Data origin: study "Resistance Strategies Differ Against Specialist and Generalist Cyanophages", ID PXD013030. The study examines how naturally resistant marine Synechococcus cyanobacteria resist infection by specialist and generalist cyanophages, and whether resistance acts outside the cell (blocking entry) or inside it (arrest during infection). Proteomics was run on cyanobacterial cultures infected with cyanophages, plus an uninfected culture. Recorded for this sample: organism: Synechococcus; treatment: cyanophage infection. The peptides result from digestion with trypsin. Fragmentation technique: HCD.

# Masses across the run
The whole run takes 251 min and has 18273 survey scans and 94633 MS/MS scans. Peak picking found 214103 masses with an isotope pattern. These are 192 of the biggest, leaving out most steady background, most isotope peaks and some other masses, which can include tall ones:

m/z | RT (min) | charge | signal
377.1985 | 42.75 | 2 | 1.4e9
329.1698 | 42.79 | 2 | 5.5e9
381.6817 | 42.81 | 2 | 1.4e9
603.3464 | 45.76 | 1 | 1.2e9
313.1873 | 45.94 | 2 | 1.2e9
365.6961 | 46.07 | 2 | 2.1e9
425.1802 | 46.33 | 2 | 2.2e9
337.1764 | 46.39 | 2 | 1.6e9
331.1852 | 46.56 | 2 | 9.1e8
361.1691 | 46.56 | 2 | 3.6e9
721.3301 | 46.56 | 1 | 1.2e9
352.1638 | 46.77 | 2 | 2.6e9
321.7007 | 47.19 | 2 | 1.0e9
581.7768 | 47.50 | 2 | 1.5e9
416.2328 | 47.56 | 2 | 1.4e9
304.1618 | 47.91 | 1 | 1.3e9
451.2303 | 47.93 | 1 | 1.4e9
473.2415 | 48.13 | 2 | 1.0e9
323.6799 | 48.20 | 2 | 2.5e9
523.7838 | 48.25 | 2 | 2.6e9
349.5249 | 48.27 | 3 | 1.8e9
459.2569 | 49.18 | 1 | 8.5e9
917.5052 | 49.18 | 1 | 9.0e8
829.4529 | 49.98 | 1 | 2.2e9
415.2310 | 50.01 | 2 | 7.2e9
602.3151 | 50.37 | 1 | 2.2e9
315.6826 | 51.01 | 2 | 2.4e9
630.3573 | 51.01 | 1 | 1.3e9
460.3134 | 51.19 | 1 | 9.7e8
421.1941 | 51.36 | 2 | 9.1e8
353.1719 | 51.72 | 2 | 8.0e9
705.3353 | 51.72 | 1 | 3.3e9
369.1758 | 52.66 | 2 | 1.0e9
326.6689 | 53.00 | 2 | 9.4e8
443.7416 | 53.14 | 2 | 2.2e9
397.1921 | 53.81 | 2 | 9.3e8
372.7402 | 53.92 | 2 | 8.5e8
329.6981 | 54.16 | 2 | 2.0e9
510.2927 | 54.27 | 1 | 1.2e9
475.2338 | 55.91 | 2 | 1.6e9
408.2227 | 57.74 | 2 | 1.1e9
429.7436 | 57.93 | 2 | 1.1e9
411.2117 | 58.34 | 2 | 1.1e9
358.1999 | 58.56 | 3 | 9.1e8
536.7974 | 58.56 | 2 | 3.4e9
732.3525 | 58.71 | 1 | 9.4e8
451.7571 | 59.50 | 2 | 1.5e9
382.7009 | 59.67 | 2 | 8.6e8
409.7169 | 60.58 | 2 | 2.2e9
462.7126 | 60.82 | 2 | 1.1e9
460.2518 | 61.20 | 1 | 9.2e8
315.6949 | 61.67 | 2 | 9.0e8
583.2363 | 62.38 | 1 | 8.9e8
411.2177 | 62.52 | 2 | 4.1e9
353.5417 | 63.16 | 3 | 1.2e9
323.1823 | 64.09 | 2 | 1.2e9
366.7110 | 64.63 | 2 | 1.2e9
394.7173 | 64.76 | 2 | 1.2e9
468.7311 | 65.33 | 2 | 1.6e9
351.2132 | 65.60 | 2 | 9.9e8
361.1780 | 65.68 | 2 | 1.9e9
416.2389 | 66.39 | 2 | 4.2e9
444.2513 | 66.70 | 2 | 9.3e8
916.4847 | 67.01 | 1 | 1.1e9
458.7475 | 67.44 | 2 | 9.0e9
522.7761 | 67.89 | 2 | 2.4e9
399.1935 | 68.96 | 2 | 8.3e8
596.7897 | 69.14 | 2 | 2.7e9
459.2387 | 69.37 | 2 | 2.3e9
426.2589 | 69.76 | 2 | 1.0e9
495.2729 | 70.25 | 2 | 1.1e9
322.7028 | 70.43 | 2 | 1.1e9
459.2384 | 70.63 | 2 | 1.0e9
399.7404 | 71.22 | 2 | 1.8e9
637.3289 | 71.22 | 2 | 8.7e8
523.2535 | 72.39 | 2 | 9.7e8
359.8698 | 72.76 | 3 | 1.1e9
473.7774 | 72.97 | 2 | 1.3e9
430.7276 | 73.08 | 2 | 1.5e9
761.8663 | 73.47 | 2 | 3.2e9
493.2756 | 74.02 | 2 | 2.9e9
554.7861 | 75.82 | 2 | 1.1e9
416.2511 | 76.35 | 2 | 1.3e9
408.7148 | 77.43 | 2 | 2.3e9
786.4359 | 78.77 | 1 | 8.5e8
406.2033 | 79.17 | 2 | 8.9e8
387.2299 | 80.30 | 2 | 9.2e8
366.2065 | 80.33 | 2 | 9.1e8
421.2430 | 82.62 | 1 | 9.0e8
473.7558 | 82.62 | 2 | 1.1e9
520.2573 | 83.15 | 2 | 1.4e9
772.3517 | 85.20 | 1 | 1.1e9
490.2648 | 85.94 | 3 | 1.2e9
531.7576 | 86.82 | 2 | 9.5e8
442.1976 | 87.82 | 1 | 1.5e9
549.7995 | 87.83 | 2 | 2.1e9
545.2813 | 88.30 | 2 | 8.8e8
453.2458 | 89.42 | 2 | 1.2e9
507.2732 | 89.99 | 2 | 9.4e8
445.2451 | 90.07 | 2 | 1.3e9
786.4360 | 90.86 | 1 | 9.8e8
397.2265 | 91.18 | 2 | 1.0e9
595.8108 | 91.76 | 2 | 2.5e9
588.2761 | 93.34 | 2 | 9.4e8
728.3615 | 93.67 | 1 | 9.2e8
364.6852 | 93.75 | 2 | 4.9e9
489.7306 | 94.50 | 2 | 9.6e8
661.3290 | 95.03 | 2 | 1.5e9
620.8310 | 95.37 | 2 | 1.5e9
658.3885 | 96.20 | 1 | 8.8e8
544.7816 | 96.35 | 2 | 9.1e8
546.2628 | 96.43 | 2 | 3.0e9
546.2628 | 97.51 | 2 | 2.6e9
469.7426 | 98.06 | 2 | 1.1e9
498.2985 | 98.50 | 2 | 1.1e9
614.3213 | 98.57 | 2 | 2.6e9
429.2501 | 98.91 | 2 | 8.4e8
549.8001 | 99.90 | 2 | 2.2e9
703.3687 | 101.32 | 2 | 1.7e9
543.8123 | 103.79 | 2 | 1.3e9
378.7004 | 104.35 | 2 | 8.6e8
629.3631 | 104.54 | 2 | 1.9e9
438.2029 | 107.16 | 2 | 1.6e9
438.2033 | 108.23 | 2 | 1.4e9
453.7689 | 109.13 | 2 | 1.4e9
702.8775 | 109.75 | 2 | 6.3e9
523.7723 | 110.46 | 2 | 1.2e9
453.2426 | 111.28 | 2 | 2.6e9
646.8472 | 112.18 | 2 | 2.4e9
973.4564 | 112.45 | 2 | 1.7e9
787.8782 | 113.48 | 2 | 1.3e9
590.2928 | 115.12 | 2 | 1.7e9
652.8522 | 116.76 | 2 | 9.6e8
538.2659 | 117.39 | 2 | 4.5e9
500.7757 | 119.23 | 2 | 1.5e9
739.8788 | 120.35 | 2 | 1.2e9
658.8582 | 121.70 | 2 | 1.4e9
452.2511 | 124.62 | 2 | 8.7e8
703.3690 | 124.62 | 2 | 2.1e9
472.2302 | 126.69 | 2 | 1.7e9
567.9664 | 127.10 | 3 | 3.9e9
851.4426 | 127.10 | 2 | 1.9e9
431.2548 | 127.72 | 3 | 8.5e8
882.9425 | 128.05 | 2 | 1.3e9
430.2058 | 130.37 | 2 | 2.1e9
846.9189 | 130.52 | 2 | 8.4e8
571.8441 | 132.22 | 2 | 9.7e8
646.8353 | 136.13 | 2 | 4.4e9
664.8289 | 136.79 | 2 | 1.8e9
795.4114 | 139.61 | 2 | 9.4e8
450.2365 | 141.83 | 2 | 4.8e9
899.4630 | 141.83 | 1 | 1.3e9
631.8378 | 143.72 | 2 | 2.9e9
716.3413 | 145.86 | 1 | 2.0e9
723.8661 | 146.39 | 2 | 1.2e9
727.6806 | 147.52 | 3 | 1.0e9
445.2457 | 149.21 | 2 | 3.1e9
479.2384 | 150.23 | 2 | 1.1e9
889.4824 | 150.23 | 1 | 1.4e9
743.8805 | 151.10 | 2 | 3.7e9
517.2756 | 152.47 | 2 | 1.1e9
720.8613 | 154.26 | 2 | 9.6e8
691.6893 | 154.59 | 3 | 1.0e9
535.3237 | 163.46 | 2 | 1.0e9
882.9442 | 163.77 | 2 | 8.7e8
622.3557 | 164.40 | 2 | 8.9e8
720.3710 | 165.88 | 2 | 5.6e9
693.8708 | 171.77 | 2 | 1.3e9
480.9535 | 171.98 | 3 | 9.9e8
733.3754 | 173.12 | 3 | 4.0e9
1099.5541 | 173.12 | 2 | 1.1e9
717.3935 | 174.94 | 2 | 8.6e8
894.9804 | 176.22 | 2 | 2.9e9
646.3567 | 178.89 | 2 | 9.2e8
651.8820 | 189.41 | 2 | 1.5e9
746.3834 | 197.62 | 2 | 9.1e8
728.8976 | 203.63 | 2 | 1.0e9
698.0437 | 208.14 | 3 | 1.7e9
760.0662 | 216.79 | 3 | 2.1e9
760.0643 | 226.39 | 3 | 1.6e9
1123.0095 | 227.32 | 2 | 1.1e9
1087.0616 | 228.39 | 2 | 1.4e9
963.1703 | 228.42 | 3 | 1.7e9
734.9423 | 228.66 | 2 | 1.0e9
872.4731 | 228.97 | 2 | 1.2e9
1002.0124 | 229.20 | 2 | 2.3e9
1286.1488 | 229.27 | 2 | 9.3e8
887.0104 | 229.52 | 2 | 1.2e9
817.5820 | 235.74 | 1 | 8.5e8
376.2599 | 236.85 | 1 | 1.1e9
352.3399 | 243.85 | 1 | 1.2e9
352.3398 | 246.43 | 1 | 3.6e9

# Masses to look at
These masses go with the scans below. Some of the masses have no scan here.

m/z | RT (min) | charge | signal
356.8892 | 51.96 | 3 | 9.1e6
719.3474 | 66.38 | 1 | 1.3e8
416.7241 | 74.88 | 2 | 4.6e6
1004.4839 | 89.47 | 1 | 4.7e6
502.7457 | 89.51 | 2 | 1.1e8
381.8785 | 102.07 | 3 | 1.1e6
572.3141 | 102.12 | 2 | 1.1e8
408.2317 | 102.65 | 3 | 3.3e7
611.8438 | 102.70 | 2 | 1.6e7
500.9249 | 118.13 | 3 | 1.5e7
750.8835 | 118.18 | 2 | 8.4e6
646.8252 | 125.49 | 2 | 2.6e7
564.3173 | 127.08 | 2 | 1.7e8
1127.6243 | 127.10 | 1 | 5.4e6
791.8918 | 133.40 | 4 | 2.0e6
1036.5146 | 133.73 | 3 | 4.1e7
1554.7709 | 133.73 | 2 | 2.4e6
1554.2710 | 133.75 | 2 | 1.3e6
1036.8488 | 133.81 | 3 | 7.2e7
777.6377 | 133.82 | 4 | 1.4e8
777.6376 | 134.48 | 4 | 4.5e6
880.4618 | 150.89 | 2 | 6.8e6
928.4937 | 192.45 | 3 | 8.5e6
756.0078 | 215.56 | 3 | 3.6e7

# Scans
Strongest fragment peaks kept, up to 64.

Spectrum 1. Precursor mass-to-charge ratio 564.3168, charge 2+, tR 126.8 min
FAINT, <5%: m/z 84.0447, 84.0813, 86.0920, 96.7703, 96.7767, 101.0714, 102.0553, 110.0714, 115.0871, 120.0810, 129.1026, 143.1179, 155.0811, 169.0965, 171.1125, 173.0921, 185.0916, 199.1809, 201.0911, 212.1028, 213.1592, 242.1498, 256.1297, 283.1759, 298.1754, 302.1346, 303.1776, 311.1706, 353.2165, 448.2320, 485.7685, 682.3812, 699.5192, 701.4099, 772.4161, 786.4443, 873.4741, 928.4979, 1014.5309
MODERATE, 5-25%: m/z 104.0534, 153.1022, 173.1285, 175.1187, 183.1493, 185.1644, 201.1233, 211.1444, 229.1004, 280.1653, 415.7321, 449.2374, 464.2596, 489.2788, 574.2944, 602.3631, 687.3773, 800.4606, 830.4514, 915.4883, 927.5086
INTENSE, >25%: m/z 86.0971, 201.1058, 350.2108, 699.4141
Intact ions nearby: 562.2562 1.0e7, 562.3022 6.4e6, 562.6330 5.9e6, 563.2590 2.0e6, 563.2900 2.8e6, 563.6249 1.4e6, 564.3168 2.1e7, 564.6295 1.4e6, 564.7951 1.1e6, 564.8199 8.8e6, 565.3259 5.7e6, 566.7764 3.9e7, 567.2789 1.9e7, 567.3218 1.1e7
Ranked matches:
- LSPMPISVQR (0.99)
Peak labels: 175.1187 [y1], 303.1776 [y2], 489.2788 [y4], 602.3631 [y5], 699.4141 [y6], 350.2108 [y6^2+], 830.4514 [y7], 415.7321 [y7^2+], 927.5086 [y8], 464.2596 [y8^2+], 1014.5309 [y9], 201.1233 [b2], 298.1754 [b3], 682.3812 [y6-17], 280.1653 [b3-18], 173.1285 [a2], 183.1493 [int. PI-28], 185.0916 [int. SP], 201.1058 [int. PM-28], 211.1444 [int. PI], 229.1004 [int. PM], 84.0447 [Imm-Q-17], 86.0971 [Imm-L/I], 101.0714 [Imm-Q], 104.0534 [Imm-M]

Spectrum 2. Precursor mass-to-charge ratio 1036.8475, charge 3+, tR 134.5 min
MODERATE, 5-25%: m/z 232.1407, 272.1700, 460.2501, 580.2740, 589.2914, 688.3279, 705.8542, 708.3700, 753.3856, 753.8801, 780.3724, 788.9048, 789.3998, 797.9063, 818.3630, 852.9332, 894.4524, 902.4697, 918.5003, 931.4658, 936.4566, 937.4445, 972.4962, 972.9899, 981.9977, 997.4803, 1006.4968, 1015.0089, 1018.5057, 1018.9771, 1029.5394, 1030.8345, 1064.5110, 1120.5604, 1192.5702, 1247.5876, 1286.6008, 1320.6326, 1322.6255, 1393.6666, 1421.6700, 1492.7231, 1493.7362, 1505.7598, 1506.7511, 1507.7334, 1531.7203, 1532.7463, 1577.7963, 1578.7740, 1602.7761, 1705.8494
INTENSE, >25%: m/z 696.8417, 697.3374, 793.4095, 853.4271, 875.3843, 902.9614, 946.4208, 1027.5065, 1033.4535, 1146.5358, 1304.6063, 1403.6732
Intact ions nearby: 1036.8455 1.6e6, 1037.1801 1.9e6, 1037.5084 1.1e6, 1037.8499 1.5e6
Ranked matches:
- IEEHAKPISDSN(deam)AIAQVGTISAGNDEEVGR (0.95)
Peak labels: 232.1407 [y2], 460.2501 [y4], 589.2914 [y5], 818.3630 [y7], 875.3843 [y8], 946.4208 [y9], 1033.4535 [y10], 1146.5358 [y11], 1247.5876 [y12], 1304.6063 [y13], 1403.6732 [y14], 1531.7203 [y15], 1602.7761 [y16], 580.2740 [b5], 708.3700 [b6], 918.5003 [b8], 1120.5604 [b10], 1322.6255 [b12], 1393.6666 [b13], 697.3374 [b13^2+], 1506.7511 [b14], 753.8801 [b14^2+], 1577.7963 [b15], 789.3998 [b15^2+], 1705.8494 [b16], 853.4271 [b16^2+], 902.9614 [b17^2+], 931.4658 [b18^2+], 981.9977 [b19^2+], 1286.6008 [y13-18], 1192.5702 [y24-17^2+], 688.3279 [b13-18^2+], 894.4524 [b17-17^2+], 972.9899 [b19-18^2+], 1029.5394 [b20-18^2+], 1030.8345 [parent-18^3+]

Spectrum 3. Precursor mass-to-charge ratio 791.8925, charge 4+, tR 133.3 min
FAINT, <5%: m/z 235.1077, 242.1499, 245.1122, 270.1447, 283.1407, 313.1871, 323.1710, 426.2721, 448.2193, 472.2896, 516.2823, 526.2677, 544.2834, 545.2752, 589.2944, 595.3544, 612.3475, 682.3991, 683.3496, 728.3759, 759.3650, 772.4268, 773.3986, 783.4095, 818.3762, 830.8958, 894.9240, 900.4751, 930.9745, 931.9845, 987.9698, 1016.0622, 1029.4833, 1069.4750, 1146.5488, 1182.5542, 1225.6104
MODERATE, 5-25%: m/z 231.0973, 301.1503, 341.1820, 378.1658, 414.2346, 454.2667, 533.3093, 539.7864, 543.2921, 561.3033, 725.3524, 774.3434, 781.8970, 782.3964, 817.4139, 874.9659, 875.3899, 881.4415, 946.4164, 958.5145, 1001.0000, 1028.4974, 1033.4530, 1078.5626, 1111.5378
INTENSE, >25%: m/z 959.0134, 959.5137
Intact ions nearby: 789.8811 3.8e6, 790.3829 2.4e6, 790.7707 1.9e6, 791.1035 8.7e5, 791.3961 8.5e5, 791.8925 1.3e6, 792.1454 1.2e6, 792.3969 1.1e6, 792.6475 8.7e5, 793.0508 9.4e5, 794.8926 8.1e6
Ranked matches:
- (cam)-IEEHAKPISDSNAIAQVGTISAGNDEEVGR (0.25)
Peak labels: 589.2944 [y5], 818.3762 [y7], 875.3899 [y8], 946.4164 [y9], 1033.4530 [y10], 1146.5488 [y11], 725.3524 [b13^2+], 781.8970 [b14^2+], 817.4139 [b15^2+], 545.2752 [b15^3+], 881.4415 [b16^2+], 930.9745 [b17^2+], 958.5145 [b8-17], 1001.0000 [b19-18^2+], 782.3964 [b14^2+ 13C]

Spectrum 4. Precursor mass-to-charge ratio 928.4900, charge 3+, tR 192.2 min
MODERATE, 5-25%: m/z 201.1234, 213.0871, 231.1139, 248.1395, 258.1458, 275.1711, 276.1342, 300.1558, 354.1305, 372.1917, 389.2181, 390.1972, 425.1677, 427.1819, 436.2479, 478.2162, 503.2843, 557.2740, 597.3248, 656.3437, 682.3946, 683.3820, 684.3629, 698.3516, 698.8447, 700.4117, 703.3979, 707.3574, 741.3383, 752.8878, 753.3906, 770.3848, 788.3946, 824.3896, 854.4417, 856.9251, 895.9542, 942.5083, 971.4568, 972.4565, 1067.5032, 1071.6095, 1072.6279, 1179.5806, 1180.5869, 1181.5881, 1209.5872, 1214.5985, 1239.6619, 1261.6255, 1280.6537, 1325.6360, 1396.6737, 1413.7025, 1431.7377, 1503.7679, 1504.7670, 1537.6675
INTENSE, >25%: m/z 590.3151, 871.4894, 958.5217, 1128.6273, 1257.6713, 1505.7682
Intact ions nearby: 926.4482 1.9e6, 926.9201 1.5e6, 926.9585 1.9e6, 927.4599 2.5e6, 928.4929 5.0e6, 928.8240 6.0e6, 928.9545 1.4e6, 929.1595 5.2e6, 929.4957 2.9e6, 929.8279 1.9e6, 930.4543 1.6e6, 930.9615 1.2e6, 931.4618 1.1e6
Ranked matches:
- QFLGQVDKPDVDAIEGLSPAISIDQK (0.99)
Peak labels: 275.1711 [y2], 390.1972 [y3], 503.2843 [y4], 590.3151 [y5], 703.3979 [y6], 871.4894 [y8], 436.2479 [y8^2+], 958.5217 [y9], 1071.6095 [y10], 1128.6273 [y11], 1257.6713 [y12], 276.1342 [b2], 389.2181 [b3], 788.3946 [b7], 1413.7025 [b13], 707.3574 [b13^2+], 856.9251 [b16^2+], 258.1458 [y2-17], 1239.6619 [y12-18], 372.1917 [b3-17], 557.2740 [b5-17], 656.3437 [b6-17], 770.3848 [b7-18], 1325.6360 [b12-17], 1396.6737 [b13-17], 698.3516 [b13-18^2+], 698.8447 [b13-17^2+], 248.1395 [a2], 201.1234 [int. LS], 213.0871 [int. PD], 300.1558 [int. DAI], 427.1819 [int. PDVD], 597.3248 [int. PAISID]

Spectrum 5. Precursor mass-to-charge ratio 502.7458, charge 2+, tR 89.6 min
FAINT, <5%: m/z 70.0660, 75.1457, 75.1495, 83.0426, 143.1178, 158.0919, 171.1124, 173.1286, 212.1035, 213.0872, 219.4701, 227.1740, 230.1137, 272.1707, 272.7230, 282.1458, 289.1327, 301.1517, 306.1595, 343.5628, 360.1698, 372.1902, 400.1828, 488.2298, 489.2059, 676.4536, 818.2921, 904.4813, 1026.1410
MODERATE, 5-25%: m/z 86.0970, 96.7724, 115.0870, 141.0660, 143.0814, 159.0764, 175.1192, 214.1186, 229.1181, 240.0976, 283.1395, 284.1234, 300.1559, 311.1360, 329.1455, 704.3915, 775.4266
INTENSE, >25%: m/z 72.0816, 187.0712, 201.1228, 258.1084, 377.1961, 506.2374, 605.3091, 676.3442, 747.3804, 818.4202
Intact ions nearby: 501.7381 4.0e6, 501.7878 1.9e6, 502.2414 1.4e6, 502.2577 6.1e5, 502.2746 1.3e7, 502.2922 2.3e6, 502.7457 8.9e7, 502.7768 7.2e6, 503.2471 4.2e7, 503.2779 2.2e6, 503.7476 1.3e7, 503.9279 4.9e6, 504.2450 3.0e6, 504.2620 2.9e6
Ranked matches:
- ADAAAVEAMR (0.99)
Peak labels: 175.1192 [y1], 306.1595 [y2], 377.1961 [y3], 506.2374 [y4], 605.3091 [y5], 676.3442 [y6], 747.3804 [y7], 818.4202 [y8], 187.0712 [b2], 258.1084 [b3], 329.1455 [b4], 400.1828 [b5], 158.0919 [y1-17], 289.1327 [y2-17], 360.1698 [y3-17], 488.2298 [y4-18], 240.0976 [b3-18], 311.1360 [b4-18], 159.0764 [a2], 230.1137 [a3], 301.1517 [a4], 372.1902 [a5], 115.0870 [int. AA-28], 143.0814 [int. AA], 143.1178 [int. AV-28], 171.1124 [int. AV], 201.1228 [int. VE-28], 214.1186 [int. AAA], 229.1181 [int. VE], 282.1458 [int. AVE-18], 300.1559 [int. AVE], 72.0816 [Imm-V]

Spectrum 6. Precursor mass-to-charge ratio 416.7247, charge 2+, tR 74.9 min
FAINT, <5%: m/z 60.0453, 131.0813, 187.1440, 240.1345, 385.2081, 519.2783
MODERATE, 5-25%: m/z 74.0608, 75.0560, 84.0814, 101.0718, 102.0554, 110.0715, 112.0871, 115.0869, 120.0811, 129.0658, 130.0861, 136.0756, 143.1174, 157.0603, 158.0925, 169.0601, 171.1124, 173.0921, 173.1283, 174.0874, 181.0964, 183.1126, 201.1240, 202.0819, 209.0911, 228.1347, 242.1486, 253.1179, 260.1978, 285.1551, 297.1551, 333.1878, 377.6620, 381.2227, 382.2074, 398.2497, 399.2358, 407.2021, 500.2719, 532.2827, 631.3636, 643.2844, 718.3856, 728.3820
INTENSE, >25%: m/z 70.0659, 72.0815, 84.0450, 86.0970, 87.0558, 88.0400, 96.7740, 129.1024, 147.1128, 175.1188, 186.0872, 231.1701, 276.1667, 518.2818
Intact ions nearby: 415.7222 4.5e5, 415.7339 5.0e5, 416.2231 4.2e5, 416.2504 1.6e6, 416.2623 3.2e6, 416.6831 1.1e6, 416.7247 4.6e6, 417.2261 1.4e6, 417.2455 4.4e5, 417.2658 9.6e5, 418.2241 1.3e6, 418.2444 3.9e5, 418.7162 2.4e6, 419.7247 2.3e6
Ranked matches:
- NSIEEIK (0.80)
Peak labels: 147.1128 [y1], 260.1978 [y2], 518.2818 [y4], 631.3636 [y5], 202.0819 [b2], 129.1024 [y1-18], 130.0861 [y1-17], 500.2719 [y4-18], 297.1551 [b3-18], 87.0558 [a1], 174.0874 [a2], 60.0453 [Imm-S], 84.0450 [Imm-E-18], 84.0814 [Imm-K-17], 86.0970 [Imm-L/I], 102.0554 [Imm-E]

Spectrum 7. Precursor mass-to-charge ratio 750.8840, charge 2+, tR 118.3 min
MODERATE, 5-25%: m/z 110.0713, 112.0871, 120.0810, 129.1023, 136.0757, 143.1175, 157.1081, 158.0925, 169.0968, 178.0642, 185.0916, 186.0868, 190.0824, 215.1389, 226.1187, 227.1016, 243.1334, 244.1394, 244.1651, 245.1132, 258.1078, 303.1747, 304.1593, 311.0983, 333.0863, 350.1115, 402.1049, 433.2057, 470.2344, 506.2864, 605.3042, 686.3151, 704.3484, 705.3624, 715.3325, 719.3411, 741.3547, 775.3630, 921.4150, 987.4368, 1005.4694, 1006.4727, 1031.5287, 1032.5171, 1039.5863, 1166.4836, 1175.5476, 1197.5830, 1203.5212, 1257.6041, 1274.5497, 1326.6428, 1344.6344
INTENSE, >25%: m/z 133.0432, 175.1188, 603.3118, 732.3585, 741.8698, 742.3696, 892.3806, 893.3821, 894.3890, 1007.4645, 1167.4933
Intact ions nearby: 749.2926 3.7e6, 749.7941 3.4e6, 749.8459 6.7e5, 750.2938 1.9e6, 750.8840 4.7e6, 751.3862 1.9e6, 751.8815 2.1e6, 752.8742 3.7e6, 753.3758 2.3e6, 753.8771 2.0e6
Ranked matches:
- RSPEGGVQC(cam)ILER (0.90)
Peak labels: 175.1188 [y1], 304.1593 [y2], 1031.5287 [y9], 1257.6041 [y11], 1344.6344 [y12], 244.1394 [b2], 470.2344 [b4], 1197.5830 [b11], 1326.6428 [b12], 157.1081 [y1-18], 158.0925 [y1-17], 741.8698 [parent-18^2+], 742.3696 [parent-17^2+], 112.0871 [Imm-R-17], 133.0432 [Imm-C(cam)]

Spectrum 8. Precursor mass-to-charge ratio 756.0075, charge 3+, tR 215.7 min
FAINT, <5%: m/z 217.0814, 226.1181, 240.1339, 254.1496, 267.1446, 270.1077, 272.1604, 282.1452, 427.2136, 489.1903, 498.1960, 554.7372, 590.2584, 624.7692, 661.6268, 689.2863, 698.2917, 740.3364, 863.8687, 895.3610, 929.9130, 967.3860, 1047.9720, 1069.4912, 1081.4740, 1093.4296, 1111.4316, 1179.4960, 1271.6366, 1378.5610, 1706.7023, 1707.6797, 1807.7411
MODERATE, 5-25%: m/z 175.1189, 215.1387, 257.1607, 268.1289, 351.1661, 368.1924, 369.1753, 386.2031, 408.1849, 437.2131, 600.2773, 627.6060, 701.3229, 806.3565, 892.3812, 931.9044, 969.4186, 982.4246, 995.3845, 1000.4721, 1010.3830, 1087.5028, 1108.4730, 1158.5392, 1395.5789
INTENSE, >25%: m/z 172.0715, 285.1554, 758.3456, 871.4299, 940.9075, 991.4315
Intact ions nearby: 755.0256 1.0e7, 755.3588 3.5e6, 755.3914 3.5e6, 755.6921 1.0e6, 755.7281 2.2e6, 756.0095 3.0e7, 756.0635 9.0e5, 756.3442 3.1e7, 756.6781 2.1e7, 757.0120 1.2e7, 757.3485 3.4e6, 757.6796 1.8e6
Ranked matches:
- NGITQGDC(triox)SALASEIGTYFDR (0.80)
Peak labels: 175.1189 [y1], 437.2131 [y3], 600.2773 [y4], 701.3229 [y5], 351.1661 [y5^2+], 758.3456 [y6], 871.4299 [y7], 1000.4721 [y8], 1087.5028 [y9], 1158.5392 [y10], 1271.6366 [y11], 940.9075 [y17^2+], 991.4315 [y18^2+], 1047.9720 [y19^2+], 172.0715 [b2], 285.1554 [b3], 386.2031 [b4], 995.3845 [b10], 1179.4960 [b12], 1395.5789 [b14], 740.3364 [y6-18], 427.2136 [y7-18^2+], 1069.4912 [y9-18], 931.9044 [y17-18^2+], 982.4246 [y18-18^2+], 267.1446 [b3-18], 268.1289 [b3-17], 368.1924 [b4-18], 369.1753 [b4-17], 257.1607 [a3], 215.1387 [int. IT], 217.0814 [int. SE], 254.1496 [int. GIT-18], 272.1604 [int. GIT]

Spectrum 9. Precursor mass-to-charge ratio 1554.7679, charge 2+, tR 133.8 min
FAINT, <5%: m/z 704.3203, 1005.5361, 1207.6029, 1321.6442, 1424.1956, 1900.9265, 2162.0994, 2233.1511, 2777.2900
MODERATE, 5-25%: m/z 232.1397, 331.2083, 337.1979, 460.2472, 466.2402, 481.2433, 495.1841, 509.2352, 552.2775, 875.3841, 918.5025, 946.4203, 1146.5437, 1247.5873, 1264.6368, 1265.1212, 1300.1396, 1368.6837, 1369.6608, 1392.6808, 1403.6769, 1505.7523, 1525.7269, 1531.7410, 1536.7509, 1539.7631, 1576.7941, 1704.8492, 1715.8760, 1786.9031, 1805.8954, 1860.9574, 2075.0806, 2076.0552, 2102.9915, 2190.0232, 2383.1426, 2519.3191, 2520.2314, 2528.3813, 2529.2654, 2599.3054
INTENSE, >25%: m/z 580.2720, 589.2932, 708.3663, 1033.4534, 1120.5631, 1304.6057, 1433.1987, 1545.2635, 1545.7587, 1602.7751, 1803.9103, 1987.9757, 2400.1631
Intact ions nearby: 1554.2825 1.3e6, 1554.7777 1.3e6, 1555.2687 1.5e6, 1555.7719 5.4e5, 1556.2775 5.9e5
Ranked matches:
- IEEHAKPISDSNAIAQVGTISAGNDEEVGR with an M+1 precursor (0.99)
Peak labels: 232.1397 [y2], 331.2083 [y3], 460.2472 [y4], 589.2932 [y5], 704.3203 [y6], 875.3841 [y8], 946.4203 [y9], 1033.4534 [y10], 1146.5437 [y11], 1247.5873 [y12], 1304.6057 [y13], 1403.6769 [y14], 1531.7410 [y15], 1602.7751 [y16], 1715.8760 [y17], 1786.9031 [y18], 1900.9265 [y19], 1987.9757 [y20], 2102.9915 [y21], 2190.0232 [y22], 2400.1631 [y24], 1264.6368 [y25^2+], 2599.3054 [y26], 1300.1396 [y26^2+], 1368.6837 [y27^2+], 1433.1987 [y28^2+], 509.2352 [b4], 580.2720 [b5], 708.3663 [b6], 918.5025 [b8], 1005.5361 [b9], 1120.5631 [b10], 1207.6029 [b11], 1321.6442 [b12], 1392.6808 [b13], 1505.7523 [b14], 1576.7941 [b15], 1704.8492 [b16], 1803.9103 [b17], 1860.9574 [b18], 2075.0806 [b20], 2162.0994 [b21], 2233.1511 [b22], 2777.2900 [b27], 2383.1426 [y24-17], 1424.1956 [y28-18^2+], 481.2433 [a4], 552.2775 [a5], 1545.2635 [parent-18^2+], 1545.7587 [parent-17^2+], 337.1979 [int. HAK], 466.2402 [int. EHAK]

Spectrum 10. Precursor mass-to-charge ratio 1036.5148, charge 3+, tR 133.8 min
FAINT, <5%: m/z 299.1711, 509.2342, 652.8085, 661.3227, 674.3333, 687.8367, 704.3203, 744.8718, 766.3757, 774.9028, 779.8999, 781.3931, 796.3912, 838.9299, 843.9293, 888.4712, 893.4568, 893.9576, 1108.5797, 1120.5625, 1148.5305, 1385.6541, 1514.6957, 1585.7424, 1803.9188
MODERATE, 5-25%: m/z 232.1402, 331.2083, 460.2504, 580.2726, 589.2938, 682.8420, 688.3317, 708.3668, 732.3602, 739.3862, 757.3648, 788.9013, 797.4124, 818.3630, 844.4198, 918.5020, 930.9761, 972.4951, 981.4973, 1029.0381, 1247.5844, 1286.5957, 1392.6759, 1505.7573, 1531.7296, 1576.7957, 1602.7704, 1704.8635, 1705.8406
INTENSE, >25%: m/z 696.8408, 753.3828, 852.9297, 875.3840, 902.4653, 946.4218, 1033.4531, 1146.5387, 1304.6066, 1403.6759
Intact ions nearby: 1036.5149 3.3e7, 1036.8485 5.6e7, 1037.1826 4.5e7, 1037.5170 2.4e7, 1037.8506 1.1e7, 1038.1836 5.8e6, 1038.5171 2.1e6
Against scan 2, the neutral mass is about 1.00 Da lighter. Shared peaks include that scan's y9, y10, y11, y12, y13, y14, y15 and y16. Moved by the same mass, divided by the ion's charge: that scan's b13 to 1392.6759, b13^2+ to 696.8408, b14 to 1505.7573, b14^2+ to 753.3828, b15 to 1576.7957.
Ranked matches:
- IEEHAKPISDSNAIAQVGTISAGNDEEVGR (0.99)
Peak labels: 232.1402 [y2], 331.2083 [y3], 460.2504 [y4], 589.2938 [y5], 704.3203 [y6], 818.3630 [y7], 875.3840 [y8], 946.4218 [y9], 1033.4531 [y10], 1146.5387 [y11], 1247.5844 [y12], 1304.6066 [y13], 652.8085 [y13^2+], 1403.6759 [y14], 1531.7296 [y15], 766.3757 [y15^2+], 1602.7704 [y16], 893.9576 [y18^2+], 509.2342 [b4], 580.2726 [b5], 708.3668 [b6], 918.5020 [b8], 1120.5625 [b10], 661.3227 [b12^2+], 1392.6759 [b13], 696.8408 [b13^2+], 1505.7573 [b14], 753.3828 [b14^2+], 1576.7957 [b15], 788.9013 [b15^2+], 1704.8635 [b16], 852.9297 [b16^2+], 1803.9188 [b17], 902.4653 [b17^2+], 930.9761 [b18^2+], 981.4973 [b19^2+], 1286.5957 [y13-18], 1385.6541 [y14-18], 1514.6957 [y15-17], 757.3648 [y15-18^2+], 1585.7424 [y16-17], 687.8367 [b13-18^2+], 688.3317 [b13-17^2+], 744.8718 [b14-17^2+], 779.8999 [b15-18^2+], 843.9293 [b16-18^2+], 844.4198 [b16-17^2+], 893.4568 [b17-18^2+], 972.4951 [b19-18^2+], 1029.0381 [b20-18^2+], 299.1711 [int. NAI]

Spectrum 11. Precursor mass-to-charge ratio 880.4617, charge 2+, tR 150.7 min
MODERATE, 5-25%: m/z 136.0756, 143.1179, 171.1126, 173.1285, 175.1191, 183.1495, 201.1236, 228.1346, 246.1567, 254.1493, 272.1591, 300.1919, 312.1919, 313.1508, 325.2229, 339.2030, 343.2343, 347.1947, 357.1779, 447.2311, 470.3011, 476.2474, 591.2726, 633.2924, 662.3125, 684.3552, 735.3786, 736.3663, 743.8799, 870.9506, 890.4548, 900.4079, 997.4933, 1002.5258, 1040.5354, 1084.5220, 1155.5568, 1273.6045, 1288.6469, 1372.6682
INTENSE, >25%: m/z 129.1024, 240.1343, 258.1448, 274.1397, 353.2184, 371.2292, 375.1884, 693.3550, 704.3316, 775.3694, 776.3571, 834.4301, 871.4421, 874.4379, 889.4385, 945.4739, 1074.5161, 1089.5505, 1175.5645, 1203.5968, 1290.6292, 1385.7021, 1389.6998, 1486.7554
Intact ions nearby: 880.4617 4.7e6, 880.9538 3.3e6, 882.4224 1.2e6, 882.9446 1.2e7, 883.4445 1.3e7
Ranked matches:
- MK(me)TPLTEAVAAADSQGR (0.85)
Peak labels: 175.1191 [y1], 447.2311 [y4], 633.2924 [y6], 704.3316 [y7], 775.3694 [y8], 874.4379 [y9], 945.4739 [y10], 1074.5161 [y11], 1175.5645 [y12], 1288.6469 [y13], 1385.7021 [y14], 693.3550 [y14^2+], 1486.7554 [y15], 743.8799 [y15^2+], 684.3552 [y14-18^2+], 871.4421 [parent-18^2+], 312.1919 [int. TPL]

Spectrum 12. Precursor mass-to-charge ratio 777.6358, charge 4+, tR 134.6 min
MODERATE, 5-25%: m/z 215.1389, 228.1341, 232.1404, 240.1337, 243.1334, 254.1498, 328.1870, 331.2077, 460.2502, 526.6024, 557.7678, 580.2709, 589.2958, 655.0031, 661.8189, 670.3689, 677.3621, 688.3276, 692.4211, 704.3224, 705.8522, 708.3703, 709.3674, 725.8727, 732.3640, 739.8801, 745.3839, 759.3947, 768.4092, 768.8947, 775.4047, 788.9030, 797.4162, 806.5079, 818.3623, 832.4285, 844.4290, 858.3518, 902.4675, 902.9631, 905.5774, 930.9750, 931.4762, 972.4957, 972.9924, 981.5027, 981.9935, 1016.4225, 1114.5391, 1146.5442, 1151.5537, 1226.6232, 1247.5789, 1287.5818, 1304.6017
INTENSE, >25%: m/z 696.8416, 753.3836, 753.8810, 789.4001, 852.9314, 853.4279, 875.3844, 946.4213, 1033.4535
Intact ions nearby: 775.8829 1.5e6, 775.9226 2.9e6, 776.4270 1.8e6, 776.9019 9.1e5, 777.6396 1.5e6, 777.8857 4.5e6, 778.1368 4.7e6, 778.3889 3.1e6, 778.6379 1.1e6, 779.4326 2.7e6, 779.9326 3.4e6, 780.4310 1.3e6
Same neutral mass as scan 10, in a different charge state. The peaks in common include that scan's y6, y7, y8, y9, y10, y11, y12 and y13.
Ranked matches:
- IEEHAKPISDSNAIAQVGTISAGNDEEVGR (0.99)
Peak labels: 232.1404 [y2], 331.2077 [y3], 460.2502 [y4], 589.2958 [y5], 704.3224 [y6], 818.3623 [y7], 875.3844 [y8], 946.4213 [y9], 1033.4535 [y10], 1146.5442 [y11], 1247.5789 [y12], 1304.6017 [y13], 243.1334 [b2], 580.2709 [b5], 708.3703 [b6], 696.8416 [b13^2+], 753.3836 [b14^2+], 788.9030 [b15^2+], 852.9314 [b16^2+], 902.4675 [b17^2+], 930.9750 [b18^2+], 981.5027 [b19^2+], 858.3518 [y8-17], 1016.4225 [y10-17], 1287.5818 [y13-17], 688.3276 [b13-17^2+], 844.4290 [b16-17^2+], 972.4957 [b19-18^2+], 972.9924 [b19-17^2+], 215.1389 [a2], 228.1341 [int. QV], 753.8810 [b14^2+ 13C], 789.4001 [b15^2+ 13C], 853.4279 [b16^2+ 13C], 902.9631 [b17^2+ 13C]

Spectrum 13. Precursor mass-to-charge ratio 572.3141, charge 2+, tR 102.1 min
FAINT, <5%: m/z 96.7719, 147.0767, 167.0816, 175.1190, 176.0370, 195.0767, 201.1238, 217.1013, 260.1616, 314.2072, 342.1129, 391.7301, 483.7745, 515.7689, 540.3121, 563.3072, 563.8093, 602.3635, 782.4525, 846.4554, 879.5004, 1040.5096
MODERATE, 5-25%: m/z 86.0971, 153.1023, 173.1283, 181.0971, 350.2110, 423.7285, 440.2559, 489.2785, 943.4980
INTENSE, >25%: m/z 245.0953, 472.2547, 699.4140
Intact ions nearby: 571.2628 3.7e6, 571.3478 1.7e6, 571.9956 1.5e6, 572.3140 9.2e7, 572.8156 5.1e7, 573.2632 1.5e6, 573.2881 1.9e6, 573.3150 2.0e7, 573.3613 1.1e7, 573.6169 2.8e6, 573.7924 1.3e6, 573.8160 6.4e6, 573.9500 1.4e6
Against scan 1, this peptide measures about 15.99 Da heavier. The peaks in common include scan 1's b2, y1, y4, y5, y6 and y6^2+. Shifted by that mass, divided by the ion's charge: scan 1's y7 to 846.4554, y7^2+ to 423.7285, y8 to 943.4980, y8^2+ to 472.2547.
Ranked matches:
- LSPM(ox)PISVQR (0.99)
Peak labels: 175.1190 [y1], 489.2785 [y4], 602.3635 [y5], 699.4140 [y6], 350.2110 [y6^2+], 846.4554 [y7], 423.7285 [y7^2+], 943.4980 [y8], 472.2547 [y8^2+], 515.7689 [y9^2+], 201.1238 [b2], 782.4525 [y7-64], 391.7301 [y7-64^2+], 879.5004 [y8-64], 440.2559 [y8-64^2+], 483.7745 [y9-64^2+], 173.1283 [a2], 540.3121 [parent-64^2+], 563.3072 [parent-18^2+], 217.1013 [int. PM(ox)-28], 245.0953 [int. PM(ox)], 86.0971 [Imm-L/I], 563.8093 [parent-18^2+ 13C]

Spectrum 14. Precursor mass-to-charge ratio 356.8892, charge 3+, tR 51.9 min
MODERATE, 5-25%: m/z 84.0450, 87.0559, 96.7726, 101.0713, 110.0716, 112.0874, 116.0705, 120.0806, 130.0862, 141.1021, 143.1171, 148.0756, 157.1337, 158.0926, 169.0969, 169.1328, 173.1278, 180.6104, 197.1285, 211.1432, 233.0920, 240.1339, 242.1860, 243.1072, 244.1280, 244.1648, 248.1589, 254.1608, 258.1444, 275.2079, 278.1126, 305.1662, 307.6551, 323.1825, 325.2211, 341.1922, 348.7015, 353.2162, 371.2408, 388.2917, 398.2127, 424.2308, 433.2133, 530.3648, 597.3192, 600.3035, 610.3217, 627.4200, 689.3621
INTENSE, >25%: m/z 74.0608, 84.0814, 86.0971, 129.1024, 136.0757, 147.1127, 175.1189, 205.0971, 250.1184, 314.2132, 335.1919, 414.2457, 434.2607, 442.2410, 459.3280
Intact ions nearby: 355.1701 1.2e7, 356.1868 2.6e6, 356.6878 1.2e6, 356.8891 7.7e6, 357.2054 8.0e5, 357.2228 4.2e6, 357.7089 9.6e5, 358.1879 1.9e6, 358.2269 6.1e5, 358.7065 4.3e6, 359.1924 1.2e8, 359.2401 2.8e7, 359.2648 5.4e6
Ranked matches:
- RPSTPAALKK (0.99)
Peak labels: 147.1127 [y1], 74.0608 [y1^2+], 275.2079 [y2], 388.2917 [y3], 459.3280 [y4], 530.3648 [y5], 627.4200 [y6], 314.2132 [y6^2+], 254.1608 [b2], 341.1922 [b3], 442.2410 [b4], 129.1024 [y1-18], 130.0862 [y1-17], 323.1825 [b3-18], 424.2308 [b4-18], 414.2457 [a4], 240.1339 [int. PAA], 353.2162 [int. PAAL], 84.0814 [Imm-K-17], 86.0971 [Imm-L/I], 112.0874 [Imm-R-17]

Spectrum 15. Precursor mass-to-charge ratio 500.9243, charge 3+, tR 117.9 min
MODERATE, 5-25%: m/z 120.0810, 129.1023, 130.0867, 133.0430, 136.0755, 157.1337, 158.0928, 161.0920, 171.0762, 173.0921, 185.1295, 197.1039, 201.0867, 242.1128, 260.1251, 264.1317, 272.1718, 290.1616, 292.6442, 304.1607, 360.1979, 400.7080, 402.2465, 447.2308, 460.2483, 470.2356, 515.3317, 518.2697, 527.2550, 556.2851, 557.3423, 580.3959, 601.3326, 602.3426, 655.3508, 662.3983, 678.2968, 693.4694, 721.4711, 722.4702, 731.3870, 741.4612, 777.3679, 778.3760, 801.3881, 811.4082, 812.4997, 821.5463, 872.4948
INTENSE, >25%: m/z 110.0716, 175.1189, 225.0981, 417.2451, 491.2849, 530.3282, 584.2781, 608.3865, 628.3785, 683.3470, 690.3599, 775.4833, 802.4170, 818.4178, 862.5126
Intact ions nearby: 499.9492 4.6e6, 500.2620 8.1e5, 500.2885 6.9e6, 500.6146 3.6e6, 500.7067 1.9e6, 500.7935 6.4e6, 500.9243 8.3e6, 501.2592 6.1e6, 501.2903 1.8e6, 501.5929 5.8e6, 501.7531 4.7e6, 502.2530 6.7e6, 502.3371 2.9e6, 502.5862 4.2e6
The same neutral mass as scan 7, at another charge and at about the same time. The peaks in common include that scan's b4, y1 and y2.
Ranked matches:
- RSPEGGVQC(cam)ILER (0.99)
Peak labels: 175.1189 [y1], 304.1607 [y2], 417.2451 [y3], 530.3282 [y4], 690.3599 [y5], 818.4178 [y6], 470.2356 [b4], 527.2550 [b5], 264.1317 [b5^2+], 584.2781 [b6], 292.6442 [b6^2+], 683.3470 [b7], 811.4082 [b8], 158.0928 [y1-17], 801.3881 [y6-17], 400.7080 [y6-18^2+], 556.2851 [a6], 655.3508 [a7], 133.0430 [Imm-C(cam)]

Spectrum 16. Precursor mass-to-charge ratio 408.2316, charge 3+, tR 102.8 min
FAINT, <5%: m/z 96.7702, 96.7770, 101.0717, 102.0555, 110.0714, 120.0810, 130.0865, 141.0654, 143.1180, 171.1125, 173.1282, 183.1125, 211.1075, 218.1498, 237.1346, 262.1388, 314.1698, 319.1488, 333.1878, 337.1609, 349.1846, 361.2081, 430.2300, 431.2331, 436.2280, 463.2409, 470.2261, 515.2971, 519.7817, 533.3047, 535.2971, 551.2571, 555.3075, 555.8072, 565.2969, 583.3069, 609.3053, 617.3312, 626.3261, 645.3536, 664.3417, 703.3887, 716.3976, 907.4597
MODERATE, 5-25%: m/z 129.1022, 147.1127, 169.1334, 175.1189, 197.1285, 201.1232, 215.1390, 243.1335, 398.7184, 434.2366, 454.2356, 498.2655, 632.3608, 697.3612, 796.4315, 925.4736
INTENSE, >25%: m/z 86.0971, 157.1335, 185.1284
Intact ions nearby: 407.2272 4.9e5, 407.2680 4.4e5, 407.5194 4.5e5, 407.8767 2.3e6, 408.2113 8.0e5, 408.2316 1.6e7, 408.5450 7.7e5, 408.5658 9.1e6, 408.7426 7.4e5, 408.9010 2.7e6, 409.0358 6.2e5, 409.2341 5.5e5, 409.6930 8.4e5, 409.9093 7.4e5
Ranked matches:
- IALEVAQHVDK (0.99)
Peak labels: 147.1127 [y1], 262.1388 [y2], 361.2081 [y3], 498.2655 [y4], 626.3261 [y5], 697.3612 [y6], 349.1846 [y6^2+], 796.4315 [y7], 398.7184 [y7^2+], 925.4736 [y8], 463.2409 [y8^2+], 519.7817 [y9^2+], 185.1284 [b2], 129.1022 [y1-18], 130.0865 [y1-17], 907.4597 [y8-18], 454.2356 [y8-18^2+], 157.1335 [a2], 143.1180 [int. VA-28], 171.1125 [int. VA], 215.1390 [int. LE-28], 237.1346 [int. HV], 243.1335 [int. LE], 314.1698 [int. ALE], 337.1609 [int. AQH], 436.2280 [int. VAQH], 86.0971 [Imm-L/I], 101.0717 [Imm-Q], 102.0555 [Imm-E], 110.0714 [Imm-H]

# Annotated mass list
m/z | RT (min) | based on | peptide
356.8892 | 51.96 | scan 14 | RPSTPAALKK
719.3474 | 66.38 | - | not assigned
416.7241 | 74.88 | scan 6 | NSIEEIK (uncertain)
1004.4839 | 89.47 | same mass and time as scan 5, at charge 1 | ADAAAVEAMR
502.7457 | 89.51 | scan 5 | ADAAAVEAMR
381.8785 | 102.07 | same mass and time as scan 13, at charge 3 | LSPM(ox)PISVQR
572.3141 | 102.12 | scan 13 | LSPM(ox)PISVQR
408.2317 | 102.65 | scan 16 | IALEVAQHVDK
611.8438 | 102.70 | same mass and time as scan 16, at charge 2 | IALEVAQHVDK
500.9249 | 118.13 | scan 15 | RSPEGGVQC(cam)ILER
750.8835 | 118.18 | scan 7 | RSPEGGVQC(cam)ILER
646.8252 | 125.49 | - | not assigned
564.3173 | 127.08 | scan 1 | LSPMPISVQR
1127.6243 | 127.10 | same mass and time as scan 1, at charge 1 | LSPMPISVQR
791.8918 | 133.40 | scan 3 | (cam)-IEEHAKPISDSNAIAQVGTISAGNDEEVGR (only a guess)
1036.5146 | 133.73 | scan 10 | IEEHAKPISDSNAIAQVGTISAGNDEEVGR
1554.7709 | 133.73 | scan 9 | IEEHAKPISDSNAIAQVGTISAGNDEEVGR with an M+1 precursor
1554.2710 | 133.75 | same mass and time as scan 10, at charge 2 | IEEHAKPISDSNAIAQVGTISAGNDEEVGR
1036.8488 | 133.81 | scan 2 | IEEHAKPISDSN(deam)AIAQVGTISAGNDEEVGR
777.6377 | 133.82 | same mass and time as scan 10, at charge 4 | IEEHAKPISDSNAIAQVGTISAGNDEEVGR
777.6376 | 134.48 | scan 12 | IEEHAKPISDSNAIAQVGTISAGNDEEVGR
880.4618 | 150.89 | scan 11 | MK(me)TPLTEAVAAADSQGR
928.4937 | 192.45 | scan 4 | QFLGQVDKPDVDAIEGLSPAISIDQK
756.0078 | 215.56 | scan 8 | NGITQGDC(triox)SALASEIGTYFDR (uncertain)